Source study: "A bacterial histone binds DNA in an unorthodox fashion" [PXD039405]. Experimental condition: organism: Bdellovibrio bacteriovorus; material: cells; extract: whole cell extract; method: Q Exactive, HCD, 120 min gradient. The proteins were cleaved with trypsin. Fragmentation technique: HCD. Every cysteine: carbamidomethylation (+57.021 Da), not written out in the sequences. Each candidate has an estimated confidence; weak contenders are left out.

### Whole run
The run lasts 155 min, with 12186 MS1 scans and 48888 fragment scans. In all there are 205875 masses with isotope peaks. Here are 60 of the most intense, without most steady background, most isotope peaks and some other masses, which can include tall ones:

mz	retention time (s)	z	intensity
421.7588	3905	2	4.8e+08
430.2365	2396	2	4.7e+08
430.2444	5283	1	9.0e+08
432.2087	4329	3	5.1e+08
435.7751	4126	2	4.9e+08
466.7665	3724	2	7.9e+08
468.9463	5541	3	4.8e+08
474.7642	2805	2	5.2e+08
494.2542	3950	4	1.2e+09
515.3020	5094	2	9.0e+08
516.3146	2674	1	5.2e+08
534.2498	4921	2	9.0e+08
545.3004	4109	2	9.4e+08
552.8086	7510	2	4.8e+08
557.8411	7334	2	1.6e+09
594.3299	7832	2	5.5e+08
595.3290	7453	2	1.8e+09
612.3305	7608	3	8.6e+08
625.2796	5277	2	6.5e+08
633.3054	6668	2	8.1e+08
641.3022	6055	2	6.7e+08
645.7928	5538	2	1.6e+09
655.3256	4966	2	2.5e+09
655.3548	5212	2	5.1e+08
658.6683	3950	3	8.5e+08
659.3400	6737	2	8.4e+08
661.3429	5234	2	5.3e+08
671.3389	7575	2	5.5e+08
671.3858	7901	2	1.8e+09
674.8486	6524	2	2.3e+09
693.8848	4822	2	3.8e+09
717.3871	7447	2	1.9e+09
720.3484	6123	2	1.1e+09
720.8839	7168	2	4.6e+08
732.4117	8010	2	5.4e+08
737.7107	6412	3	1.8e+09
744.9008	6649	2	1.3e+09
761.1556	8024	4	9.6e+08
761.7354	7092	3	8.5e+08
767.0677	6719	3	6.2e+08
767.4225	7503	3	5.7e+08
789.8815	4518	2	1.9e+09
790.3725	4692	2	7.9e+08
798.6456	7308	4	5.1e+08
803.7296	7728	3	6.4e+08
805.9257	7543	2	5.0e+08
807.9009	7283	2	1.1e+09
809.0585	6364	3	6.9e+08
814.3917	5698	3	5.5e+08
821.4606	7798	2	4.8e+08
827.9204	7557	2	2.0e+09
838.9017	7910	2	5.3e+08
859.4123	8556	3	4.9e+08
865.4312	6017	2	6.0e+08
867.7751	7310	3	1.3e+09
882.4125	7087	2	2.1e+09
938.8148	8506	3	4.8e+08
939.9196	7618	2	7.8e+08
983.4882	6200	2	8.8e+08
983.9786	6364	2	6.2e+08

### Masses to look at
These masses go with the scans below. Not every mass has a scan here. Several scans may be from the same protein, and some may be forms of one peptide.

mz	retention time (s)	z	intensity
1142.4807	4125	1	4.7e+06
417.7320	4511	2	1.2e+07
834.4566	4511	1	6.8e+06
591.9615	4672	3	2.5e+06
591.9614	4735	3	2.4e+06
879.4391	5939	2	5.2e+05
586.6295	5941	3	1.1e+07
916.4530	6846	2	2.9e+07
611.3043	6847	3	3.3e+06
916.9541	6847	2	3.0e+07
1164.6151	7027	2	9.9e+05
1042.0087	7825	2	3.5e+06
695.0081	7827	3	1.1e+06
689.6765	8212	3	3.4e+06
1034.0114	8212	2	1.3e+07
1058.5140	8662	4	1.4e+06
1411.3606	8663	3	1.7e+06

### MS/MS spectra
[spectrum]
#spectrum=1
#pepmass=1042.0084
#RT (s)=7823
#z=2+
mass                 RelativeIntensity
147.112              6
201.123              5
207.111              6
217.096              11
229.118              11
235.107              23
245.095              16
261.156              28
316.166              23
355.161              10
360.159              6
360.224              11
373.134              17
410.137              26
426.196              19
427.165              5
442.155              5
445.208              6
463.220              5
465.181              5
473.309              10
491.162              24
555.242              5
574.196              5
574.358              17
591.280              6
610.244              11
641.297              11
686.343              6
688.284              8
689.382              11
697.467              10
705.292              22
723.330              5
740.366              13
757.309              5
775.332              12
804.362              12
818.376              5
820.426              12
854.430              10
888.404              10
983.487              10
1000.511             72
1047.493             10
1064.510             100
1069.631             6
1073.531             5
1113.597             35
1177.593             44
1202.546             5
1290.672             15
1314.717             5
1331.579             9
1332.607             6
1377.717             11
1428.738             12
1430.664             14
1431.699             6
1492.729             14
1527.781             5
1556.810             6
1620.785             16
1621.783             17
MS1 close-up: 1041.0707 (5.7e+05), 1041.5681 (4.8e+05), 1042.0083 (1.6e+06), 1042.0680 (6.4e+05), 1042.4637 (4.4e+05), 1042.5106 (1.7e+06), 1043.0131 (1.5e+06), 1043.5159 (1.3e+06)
Shortlist:
- FSVEGADSILPM[+15.9949]MDTLVNK [0.90]
- FSVEGADSILPMM[+15.9949]DTLVNK [0.10]
Protein: oxoglutarate dehydrogenase (succinyl-transferring) (sucA, Q6MJP2)
Ions assigned, taking the likeliest candidate:
147.112,y1+
201.123,internal SI
207.111,a2+
217.096,b2-H2O+
229.118,internal VE
235.107,b2+
245.095,internal PM[+15.9949]
261.156,y2+
316.166,b3-H2O+
360.224,y3+
373.134,internal EGAD
445.208,b4-H2O+
463.220,b4+
473.309,y4+
491.162,internal PM[+15.9949]MD
574.358,y5+
591.280,b6+
688.284,b7-H2O+
689.382,y6+
705.292,internal PM[+15.9949]MDTL
775.332,b8-H2O+
820.426,y7+
888.404,b9-H2O+
1000.511,y9-CH4SO+
1047.493,y9-NH3+
1064.510,y9+
1113.597,y10-CH4SO+
1177.593,y10+
1290.672,y11+
1377.717,y12+
1428.738,y13-CH4SO+
1492.729,y13+
1620.785,y15+
1621.783,y15+ 13C

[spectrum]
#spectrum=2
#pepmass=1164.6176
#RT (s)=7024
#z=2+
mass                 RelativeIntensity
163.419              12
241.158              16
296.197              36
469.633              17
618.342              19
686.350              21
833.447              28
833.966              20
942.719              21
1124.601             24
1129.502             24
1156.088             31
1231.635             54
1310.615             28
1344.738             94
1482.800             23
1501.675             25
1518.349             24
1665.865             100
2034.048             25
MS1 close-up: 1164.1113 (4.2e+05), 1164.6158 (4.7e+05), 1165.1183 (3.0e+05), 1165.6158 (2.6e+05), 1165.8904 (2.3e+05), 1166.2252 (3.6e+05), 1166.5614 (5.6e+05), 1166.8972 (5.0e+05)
Shortlist:
- VTLAYNPSHLETVNAVALGMAR selected as M+1 [0.60]
Protein: oxoglutarate dehydrogenase (succinyl-transferring) (sucA, Q6MJP2), if the peptide is right
Ions assigned:
296.197,b3-H2O+
618.342,y6+
833.447,y16++
1231.635,y12+
1344.738,y13+
1665.865,y16+

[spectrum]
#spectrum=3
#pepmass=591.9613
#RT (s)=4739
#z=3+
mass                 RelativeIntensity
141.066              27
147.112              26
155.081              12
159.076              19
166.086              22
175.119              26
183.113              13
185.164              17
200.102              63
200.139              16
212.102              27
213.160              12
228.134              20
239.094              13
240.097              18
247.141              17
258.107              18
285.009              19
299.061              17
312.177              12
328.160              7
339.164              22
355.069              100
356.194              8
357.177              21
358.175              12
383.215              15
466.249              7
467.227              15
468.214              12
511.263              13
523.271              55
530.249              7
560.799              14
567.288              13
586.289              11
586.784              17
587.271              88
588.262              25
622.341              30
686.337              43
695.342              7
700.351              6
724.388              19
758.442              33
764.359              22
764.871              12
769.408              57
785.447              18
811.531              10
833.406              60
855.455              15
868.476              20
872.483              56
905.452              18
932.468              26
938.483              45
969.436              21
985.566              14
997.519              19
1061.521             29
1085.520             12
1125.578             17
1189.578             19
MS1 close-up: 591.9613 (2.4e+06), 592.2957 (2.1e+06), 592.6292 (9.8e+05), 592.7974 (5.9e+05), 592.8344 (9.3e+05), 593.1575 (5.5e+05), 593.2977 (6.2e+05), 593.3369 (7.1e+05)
Shortlist:
- GTAQQVQEVFVGM[+15.9949]AHR [0.99]
Protein: oxoglutarate dehydrogenase (succinyl-transferring) (sucA, Q6MJP2)
Ions assigned:
141.066,b2-H2O+
159.076,b2+
175.119,y1+
212.102,b3-H2O+
312.177,y2+
328.160,internal AQQ
339.164,internal VQE-H2O
356.194,internal QQV
357.177,internal VQE
358.175,b4+
383.215,y3+
466.249,y4-CH4SO+
468.214,b5-H2O+
523.271,y5-CH4SO+
530.249,y4+
567.288,b6-H2O+
586.289,precursor-NH3+++
586.784,y10-NH3++
587.271,y5+
622.341,y6-CH4SO+
686.337,y6+
695.342,b7-H2O+
769.408,y7-CH4SO+
833.406,y7+
868.476,y8-CH4SO+
932.468,y8+
997.519,y9-CH4SO+
1061.521,y9+
1125.578,y10-CH4SO+
1189.578,y10+
Likely co-fragmented peptide: GAALNGIQIAEK/2 at m/z 592.84, with y1+ 147.112, b3+ 200.102, y7+ 758.442, y8+ 872.483, y9+ 985.566

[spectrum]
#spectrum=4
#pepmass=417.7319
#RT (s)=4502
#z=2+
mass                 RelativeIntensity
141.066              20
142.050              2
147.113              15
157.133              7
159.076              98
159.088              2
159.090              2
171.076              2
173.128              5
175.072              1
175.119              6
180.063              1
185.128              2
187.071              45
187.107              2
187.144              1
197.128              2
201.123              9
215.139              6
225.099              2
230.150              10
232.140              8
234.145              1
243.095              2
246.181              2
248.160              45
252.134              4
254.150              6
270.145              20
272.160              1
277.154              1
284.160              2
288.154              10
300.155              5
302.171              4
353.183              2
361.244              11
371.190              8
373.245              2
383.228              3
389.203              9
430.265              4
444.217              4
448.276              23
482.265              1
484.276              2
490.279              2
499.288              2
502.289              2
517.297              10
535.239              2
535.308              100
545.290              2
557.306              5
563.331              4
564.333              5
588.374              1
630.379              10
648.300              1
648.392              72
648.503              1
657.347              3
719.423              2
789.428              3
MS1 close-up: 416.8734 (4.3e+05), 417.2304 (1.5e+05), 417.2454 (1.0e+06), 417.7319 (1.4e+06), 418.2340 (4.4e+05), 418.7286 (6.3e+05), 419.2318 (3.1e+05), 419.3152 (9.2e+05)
Shortlist:
- DALSSLTK [0.99]
Protein: oxoglutarate dehydrogenase (succinyl-transferring) (sucA, Q6MJP2)
Ions assigned:
147.113,y1+
157.133,internal AL-CO
159.076,a2+
173.128,internal LS-CO
175.072,internal SS
185.128,internal AL
187.071,b2+
187.144,internal LT-CO
197.128,internal LT-H2O
201.123,internal LS
215.139,internal LT
230.150,y2-H2O+
248.160,y2+
270.145,internal LSS-H2O
272.160,a3+
284.160,internal SLT-H2O
288.154,internal LSS
300.155,b3+
302.171,internal SLT
361.244,y3+
389.203,internal SSLT
430.265,y4-H2O+
448.276,y4+
517.297,y5-H2O+
535.308,y5+
630.379,y6-H2O+
648.392,y6+
719.423,y7+

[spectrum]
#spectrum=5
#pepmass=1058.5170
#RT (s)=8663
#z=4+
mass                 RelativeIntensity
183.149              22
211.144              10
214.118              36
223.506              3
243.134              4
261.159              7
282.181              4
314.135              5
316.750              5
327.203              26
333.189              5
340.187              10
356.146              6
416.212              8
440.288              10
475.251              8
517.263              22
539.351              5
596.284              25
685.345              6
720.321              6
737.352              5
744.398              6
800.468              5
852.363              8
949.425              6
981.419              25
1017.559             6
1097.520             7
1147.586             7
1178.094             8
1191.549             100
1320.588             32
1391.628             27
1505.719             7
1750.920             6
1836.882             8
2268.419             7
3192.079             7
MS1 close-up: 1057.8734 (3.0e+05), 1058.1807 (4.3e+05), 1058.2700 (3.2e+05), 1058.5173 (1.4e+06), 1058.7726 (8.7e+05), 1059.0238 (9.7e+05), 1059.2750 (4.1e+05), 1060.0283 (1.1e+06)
Shortlist:
- VNILVNFFGKPEEYVFGDFN[+0.9840]GPLELAEPIEDFDNDVK [0.85]
Protein: oxoglutarate dehydrogenase (succinyl-transferring) (sucA, Q6MJP2)
Ions assigned:
183.149,internal PL-CO
211.144,internal PL
214.118,b2+
243.134,internal LE
327.203,b3+
333.189,internal FGK
340.187,internal PLE
356.146,internal PEE
440.288,b4+
475.251,y4+
539.351,b5+
596.284,y10++
720.321,y6-NH3+
737.352,y6+
744.398,b13++
800.468,b7+
852.363,y7+
981.419,y8+
1191.549,y10+
1320.588,y11+
1391.628,y12+

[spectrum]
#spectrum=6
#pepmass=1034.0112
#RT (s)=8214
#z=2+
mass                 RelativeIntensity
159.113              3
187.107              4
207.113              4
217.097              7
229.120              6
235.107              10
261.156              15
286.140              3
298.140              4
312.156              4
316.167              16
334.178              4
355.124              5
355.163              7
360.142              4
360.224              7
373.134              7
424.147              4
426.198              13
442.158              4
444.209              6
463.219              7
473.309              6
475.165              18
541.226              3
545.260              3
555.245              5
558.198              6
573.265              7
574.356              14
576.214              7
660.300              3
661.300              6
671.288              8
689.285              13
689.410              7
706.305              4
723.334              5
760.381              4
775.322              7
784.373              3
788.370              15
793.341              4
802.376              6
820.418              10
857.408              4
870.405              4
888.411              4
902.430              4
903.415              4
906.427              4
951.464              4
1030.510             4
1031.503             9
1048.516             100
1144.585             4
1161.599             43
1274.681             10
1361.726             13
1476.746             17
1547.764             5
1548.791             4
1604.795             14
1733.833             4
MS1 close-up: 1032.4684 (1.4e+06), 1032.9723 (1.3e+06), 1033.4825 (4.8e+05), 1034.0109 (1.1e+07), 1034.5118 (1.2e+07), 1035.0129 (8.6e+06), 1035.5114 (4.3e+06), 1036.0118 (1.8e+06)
Compared with scan 1, this peptide measures about 15.99 Da lighter. Shared peaks include scan 1's b2+, b4+, y2+, y3+, y4+, y5+ and y7+. Moved by the same mass: that scan's y9+ to 1048.516, y10+ to 1161.599, y11+ to 1274.681, y12+ to 1361.726, y13+ to 1476.746.
Shortlist:
- FSVEGADSILPMMDTLVNK [0.99]
Protein: oxoglutarate dehydrogenase (succinyl-transferring) (sucA, Q6MJP2)
Ions assigned:
159.113,internal SV-CO
187.107,internal SV
207.113,a2+
217.097,b2-H2O+
229.120,internal VE
235.107,b2+
261.156,y2+
286.140,internal VEG
316.167,b3-H2O+
334.178,b3+
360.142,internal PMM
360.224,y3+
373.134,internal EGAD
463.219,b4+
473.309,y4+
475.165,internal PMMD
573.265,b6-H2O+
574.356,y5+
576.214,internal PMMDT
706.305,b7+
775.322,b8-H2O+
793.341,b8+
820.418,y7+
888.411,b9-H2O+
906.427,b9+
951.464,y8+
1030.510,y9-H2O+
1031.503,y9-NH3+
1048.516,y9+
1144.585,y10-NH3+
1161.599,y10+
1274.681,y11+
1361.726,y12+
1476.746,y13+
1547.764,y14+
1604.795,y15+
1733.833,y16+

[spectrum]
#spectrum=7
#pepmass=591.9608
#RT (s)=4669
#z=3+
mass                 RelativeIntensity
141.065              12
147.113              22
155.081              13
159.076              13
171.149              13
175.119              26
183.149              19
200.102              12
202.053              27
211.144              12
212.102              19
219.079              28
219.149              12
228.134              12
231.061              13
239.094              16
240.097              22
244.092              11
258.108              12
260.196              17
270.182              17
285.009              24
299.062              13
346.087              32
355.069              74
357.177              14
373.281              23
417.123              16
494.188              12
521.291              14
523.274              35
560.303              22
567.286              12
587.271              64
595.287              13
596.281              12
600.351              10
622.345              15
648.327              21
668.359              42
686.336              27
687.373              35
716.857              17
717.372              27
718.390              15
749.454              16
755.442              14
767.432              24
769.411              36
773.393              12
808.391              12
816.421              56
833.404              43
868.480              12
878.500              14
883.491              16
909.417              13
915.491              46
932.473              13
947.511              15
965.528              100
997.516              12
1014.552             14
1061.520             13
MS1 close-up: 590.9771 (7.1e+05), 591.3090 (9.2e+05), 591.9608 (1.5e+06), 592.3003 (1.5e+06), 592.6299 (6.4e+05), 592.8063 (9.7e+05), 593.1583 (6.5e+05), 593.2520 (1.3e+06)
Same precursor as scan 3. The peaks in common include scan 3's b2+, y1+, y5+, y6+, y7+, y8+ and y9+.
Shortlist:
- GTAQQVQEVFVGM[+15.9949]AHR [0.99]
Protein: oxoglutarate dehydrogenase (succinyl-transferring) (sucA, Q6MJP2)
Ions assigned:
141.065,b2-H2O+
159.076,b2+
175.119,y1+
212.102,b3-H2O+
523.274,y5-CH4SO+
567.286,b6-H2O+
587.271,y5+
595.287,y10++
686.336,y6+
769.411,y7-CH4SO+
808.391,y14++
833.404,y7+
868.480,y8-CH4SO+
932.473,y8+
997.516,y9-CH4SO+
1061.520,y9+

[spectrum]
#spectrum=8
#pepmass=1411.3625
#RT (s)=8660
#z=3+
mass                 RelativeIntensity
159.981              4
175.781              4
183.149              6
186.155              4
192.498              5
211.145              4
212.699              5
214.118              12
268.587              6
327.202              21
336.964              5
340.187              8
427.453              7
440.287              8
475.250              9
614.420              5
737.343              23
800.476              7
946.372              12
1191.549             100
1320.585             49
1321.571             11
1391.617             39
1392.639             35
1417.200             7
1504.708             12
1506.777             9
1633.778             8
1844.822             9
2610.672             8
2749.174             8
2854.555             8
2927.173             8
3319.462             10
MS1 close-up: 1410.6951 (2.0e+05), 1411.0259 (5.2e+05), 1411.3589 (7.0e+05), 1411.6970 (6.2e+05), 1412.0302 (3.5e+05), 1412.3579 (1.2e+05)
Shortlist:
- VNILVNFFGKPEEYVFGDFNGPLELAEPIEDFDNDVK selected as M+2 [0.80]
- VNILVNFFGKPEEYVFGDFN[+0.9840]GPLELAEPIEDFDNDVK selected as M+1 [0.10]
Protein: oxoglutarate dehydrogenase (succinyl-transferring) (sucA, Q6MJP2)
Ions assigned, taking the likeliest candidate:
183.149,internal PL-CO
211.145,internal PL
214.118,b2+
327.202,b3+
340.187,internal PLE
440.287,b4+
475.250,y4+
737.343,y6+
800.476,b7+
1191.549,y10+
1320.585,y11+
1391.617,y12+
1504.708,y13+
1633.778,y14+

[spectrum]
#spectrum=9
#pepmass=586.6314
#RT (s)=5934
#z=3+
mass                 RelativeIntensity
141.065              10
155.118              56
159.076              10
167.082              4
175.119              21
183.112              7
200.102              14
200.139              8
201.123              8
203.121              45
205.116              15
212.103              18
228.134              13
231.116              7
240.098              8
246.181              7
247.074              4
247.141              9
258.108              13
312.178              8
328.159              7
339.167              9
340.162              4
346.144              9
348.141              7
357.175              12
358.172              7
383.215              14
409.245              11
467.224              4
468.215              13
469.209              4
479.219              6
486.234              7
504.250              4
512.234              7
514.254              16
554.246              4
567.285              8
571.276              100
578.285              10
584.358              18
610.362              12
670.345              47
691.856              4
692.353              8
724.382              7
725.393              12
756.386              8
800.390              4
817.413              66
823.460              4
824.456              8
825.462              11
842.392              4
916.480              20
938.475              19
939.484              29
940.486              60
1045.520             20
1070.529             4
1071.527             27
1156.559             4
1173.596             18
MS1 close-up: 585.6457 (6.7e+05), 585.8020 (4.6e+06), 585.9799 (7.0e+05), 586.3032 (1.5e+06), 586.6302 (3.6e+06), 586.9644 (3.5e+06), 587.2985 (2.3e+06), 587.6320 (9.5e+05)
Against scan 7, the neutral mass is about 15.99 Da lighter. Shared peaks include scan 7's b2+ and y1+. Moved by the same mass: scan 7's y5+ to 571.276, y6+ to 670.345, y7+ to 817.413, y8+ to 916.480, y9+ to 1045.520.
Shortlist:
- GTAQQVQEVFVGMAHR [0.99]
Protein: oxoglutarate dehydrogenase (succinyl-transferring) (sucA, Q6MJP2)
Ions assigned:
141.065,b2-H2O+
159.076,b2+
175.119,y1+
200.102,internal AQ
200.139,internal QV-CO
212.103,b3-H2O+
228.134,internal QV
240.098,internal QE-H2O
258.108,internal QE
312.178,y2+
328.159,internal AQQ
339.167,internal VQE-H2O
340.162,b4-H2O+
357.175,internal VQE
358.172,b4+
383.215,y3+
468.215,b5-H2O+
469.209,b5-NH3+
486.234,b5+
514.254,y4+
554.246,y5-NH3+
567.285,b6-H2O+
571.276,y5+
578.285,y10-H2O++
670.345,y6+
691.856,y12-H2O++
800.390,y7-NH3+
817.413,y7+
842.392,b8+
916.480,y8+
1045.520,y9+
1070.529,b10-H2O+
1156.559,y10-NH3+

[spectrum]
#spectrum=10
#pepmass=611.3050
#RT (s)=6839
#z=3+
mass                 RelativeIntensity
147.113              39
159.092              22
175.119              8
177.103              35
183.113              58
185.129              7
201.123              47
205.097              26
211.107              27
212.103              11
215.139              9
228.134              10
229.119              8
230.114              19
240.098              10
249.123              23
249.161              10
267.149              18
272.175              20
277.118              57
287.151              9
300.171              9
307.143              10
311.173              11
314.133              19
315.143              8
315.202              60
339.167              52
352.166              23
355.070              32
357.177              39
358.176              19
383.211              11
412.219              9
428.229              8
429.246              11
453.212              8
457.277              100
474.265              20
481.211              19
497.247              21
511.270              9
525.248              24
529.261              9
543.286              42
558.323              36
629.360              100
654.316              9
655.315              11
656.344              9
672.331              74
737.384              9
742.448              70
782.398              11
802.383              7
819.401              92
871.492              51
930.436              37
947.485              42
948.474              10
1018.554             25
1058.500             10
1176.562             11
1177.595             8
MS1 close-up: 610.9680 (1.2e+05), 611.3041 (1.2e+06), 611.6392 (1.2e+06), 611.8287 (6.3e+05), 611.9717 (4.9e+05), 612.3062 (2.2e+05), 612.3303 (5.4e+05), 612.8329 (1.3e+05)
Shortlist:
- EVQWLTQQFENNPAK [0.99]
Protein: oxoglutarate dehydrogenase (succinyl-transferring) (sucA, Q6MJP2)
Ions assigned:
147.113,y1+
159.092,imm W
201.123,a2+
211.107,b2-H2O+
229.119,b2+
315.202,y3+
339.167,b3-H2O+
357.177,b3+
412.219,y4-NH3+
428.229,internal QWL
429.246,y4+
525.248,b4-H2O+
529.261,y9-H2O++
543.286,y5+
654.316,y6-H2O+
656.344,b5+
672.331,y6+
819.401,y7+
930.436,y8-NH3+
1058.500,y9-NH3+
1176.562,y10+

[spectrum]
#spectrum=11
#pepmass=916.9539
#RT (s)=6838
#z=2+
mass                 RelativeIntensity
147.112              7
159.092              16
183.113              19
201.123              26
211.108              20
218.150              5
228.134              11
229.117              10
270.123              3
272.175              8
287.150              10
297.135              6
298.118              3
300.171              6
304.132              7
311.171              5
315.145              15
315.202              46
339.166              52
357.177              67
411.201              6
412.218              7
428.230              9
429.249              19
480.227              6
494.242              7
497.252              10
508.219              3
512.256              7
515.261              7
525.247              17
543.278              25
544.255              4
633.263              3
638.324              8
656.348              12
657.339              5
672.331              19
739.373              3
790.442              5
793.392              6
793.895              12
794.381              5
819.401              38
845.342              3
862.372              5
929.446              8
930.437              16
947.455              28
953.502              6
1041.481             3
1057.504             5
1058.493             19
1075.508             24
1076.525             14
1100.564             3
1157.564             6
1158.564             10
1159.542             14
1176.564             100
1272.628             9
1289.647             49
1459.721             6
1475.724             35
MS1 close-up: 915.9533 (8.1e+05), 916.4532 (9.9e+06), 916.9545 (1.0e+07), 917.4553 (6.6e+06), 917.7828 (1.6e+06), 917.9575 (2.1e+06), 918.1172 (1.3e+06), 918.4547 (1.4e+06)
Shortlist:
- EVQWLTQQFENNPAK selected as M+1 [0.99]
Protein: oxoglutarate dehydrogenase (succinyl-transferring) (sucA, Q6MJP2)
Ions assigned:
147.112,y1+
159.092,imm W
201.123,a2+
211.108,b2-H2O+
218.150,y2+
228.134,internal VQ
229.117,b2+
272.175,internal WL-CO
287.150,internal QW-CO
300.171,internal WL
315.145,internal QW
315.202,y3+
339.166,b3-H2O+
357.177,b3+
412.218,y4-NH3+
428.230,internal QWL
429.249,y4+
525.247,b4-H2O+
638.324,b5-H2O+
656.348,b5+
672.331,y6+
739.373,b6-H2O+
793.392,y13-H2O++
793.895,y13-H2O++ 13C
819.401,y7+
929.446,y8-H2O+
930.437,y8-NH3+
947.455,y8+
1057.504,y9-H2O+
1058.493,y9-NH3+
1075.508,y9+
1158.564,y10-H2O+
1159.542,y10-NH3+
1176.564,y10+
1272.628,y11-NH3+
1289.647,y11+
1475.724,y12+

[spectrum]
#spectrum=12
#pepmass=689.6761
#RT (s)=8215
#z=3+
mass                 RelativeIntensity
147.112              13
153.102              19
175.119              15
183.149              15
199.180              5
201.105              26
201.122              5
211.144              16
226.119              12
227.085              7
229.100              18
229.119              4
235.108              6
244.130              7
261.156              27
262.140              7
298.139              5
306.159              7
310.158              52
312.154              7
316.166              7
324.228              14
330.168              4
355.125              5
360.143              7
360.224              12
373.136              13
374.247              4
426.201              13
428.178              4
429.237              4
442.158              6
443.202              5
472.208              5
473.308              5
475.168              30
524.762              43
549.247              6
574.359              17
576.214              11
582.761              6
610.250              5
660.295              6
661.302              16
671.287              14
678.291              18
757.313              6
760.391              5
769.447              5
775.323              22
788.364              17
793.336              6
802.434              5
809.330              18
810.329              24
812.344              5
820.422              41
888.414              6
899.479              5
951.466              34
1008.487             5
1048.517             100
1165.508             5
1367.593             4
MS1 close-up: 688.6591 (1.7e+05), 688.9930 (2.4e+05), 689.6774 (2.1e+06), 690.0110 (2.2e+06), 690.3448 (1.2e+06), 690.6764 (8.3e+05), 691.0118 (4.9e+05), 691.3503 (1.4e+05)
Same neutral mass as scan 6, at another charge and at about the same time. Recurring here: scan 6's b8+, y2+, y3+, y4+, y5+, y7+, y8+ and y9+.
Shortlist:
- FSVEGADSILPMMDTLVNK [0.99]
Protein: oxoglutarate dehydrogenase (succinyl-transferring) (sucA, Q6MJP2)
Ions assigned:
147.112,y1+
183.149,internal LP-CO
201.105,internal PM-CO
201.122,internal SI
211.144,internal LP
229.100,internal PM
229.119,internal VE
235.108,b2+
244.130,y2-NH3+
261.156,y2+
312.154,internal DTL-H2O
316.166,b3-H2O+
324.228,internal ILP
330.168,internal DTL
360.143,internal PMM
360.224,y3+
373.136,internal EGAD
429.237,internal DSIL
473.308,y4+
475.168,internal PMMD
524.762,y9++
574.359,y5+
576.214,internal PMMDT
775.323,b8-H2O+
793.336,b8+
820.422,y7+
888.414,b9-H2O+
951.466,y8+
1048.517,y9+

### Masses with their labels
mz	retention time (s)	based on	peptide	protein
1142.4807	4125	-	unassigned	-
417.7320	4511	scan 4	DALSSLTK	sucA
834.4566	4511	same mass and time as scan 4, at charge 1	DALSSLTK	sucA
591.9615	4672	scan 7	GTAQQVQEVFVGM[+15.9949]AHR	sucA
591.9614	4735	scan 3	GTAQQVQEVFVGM[+15.9949]AHR	sucA
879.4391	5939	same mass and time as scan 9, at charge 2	GTAQQVQEVFVGMAHR	sucA
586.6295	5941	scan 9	GTAQQVQEVFVGMAHR	sucA
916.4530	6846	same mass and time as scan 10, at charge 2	EVQWLTQQFENNPAK	sucA
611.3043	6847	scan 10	EVQWLTQQFENNPAK	sucA
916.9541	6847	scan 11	EVQWLTQQFENNPAK selected as M+1	sucA
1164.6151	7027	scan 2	VTLAYNPSHLETVNAVALGMAR selected as M+1 (uncertain)	sucA, if the peptide is right
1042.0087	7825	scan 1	FSVEGADSILPM[+15.9949]MDTLVNK (site uncertain)	sucA
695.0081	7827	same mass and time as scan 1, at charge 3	FSVEGADSILPM[+15.9949]MDTLVNK (site uncertain)	sucA
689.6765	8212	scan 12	FSVEGADSILPMMDTLVNK	sucA
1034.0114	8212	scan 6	FSVEGADSILPMMDTLVNK	sucA
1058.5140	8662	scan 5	VNILVNFFGKPEEYVFGDFN[+0.9840]GPLELAEPIEDFDNDVK	sucA
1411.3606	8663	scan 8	VNILVNFFGKPEEYVFGDFNGPLELAEPIEDFDNDVK selected as M+2 (uncertain)	sucA

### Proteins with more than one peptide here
- Scans 1, 3, 4, 5, 6, 7, 8, 9, 10, 11 and 12: 5 peptides of oxoglutarate dehydrogenase (succinyl-transferring) (sucA, Q6MJP2). These scans cover residues 140-154, 162-169, 187-221 and 224-260 of its 901 residues. Scan 2 may belong here too.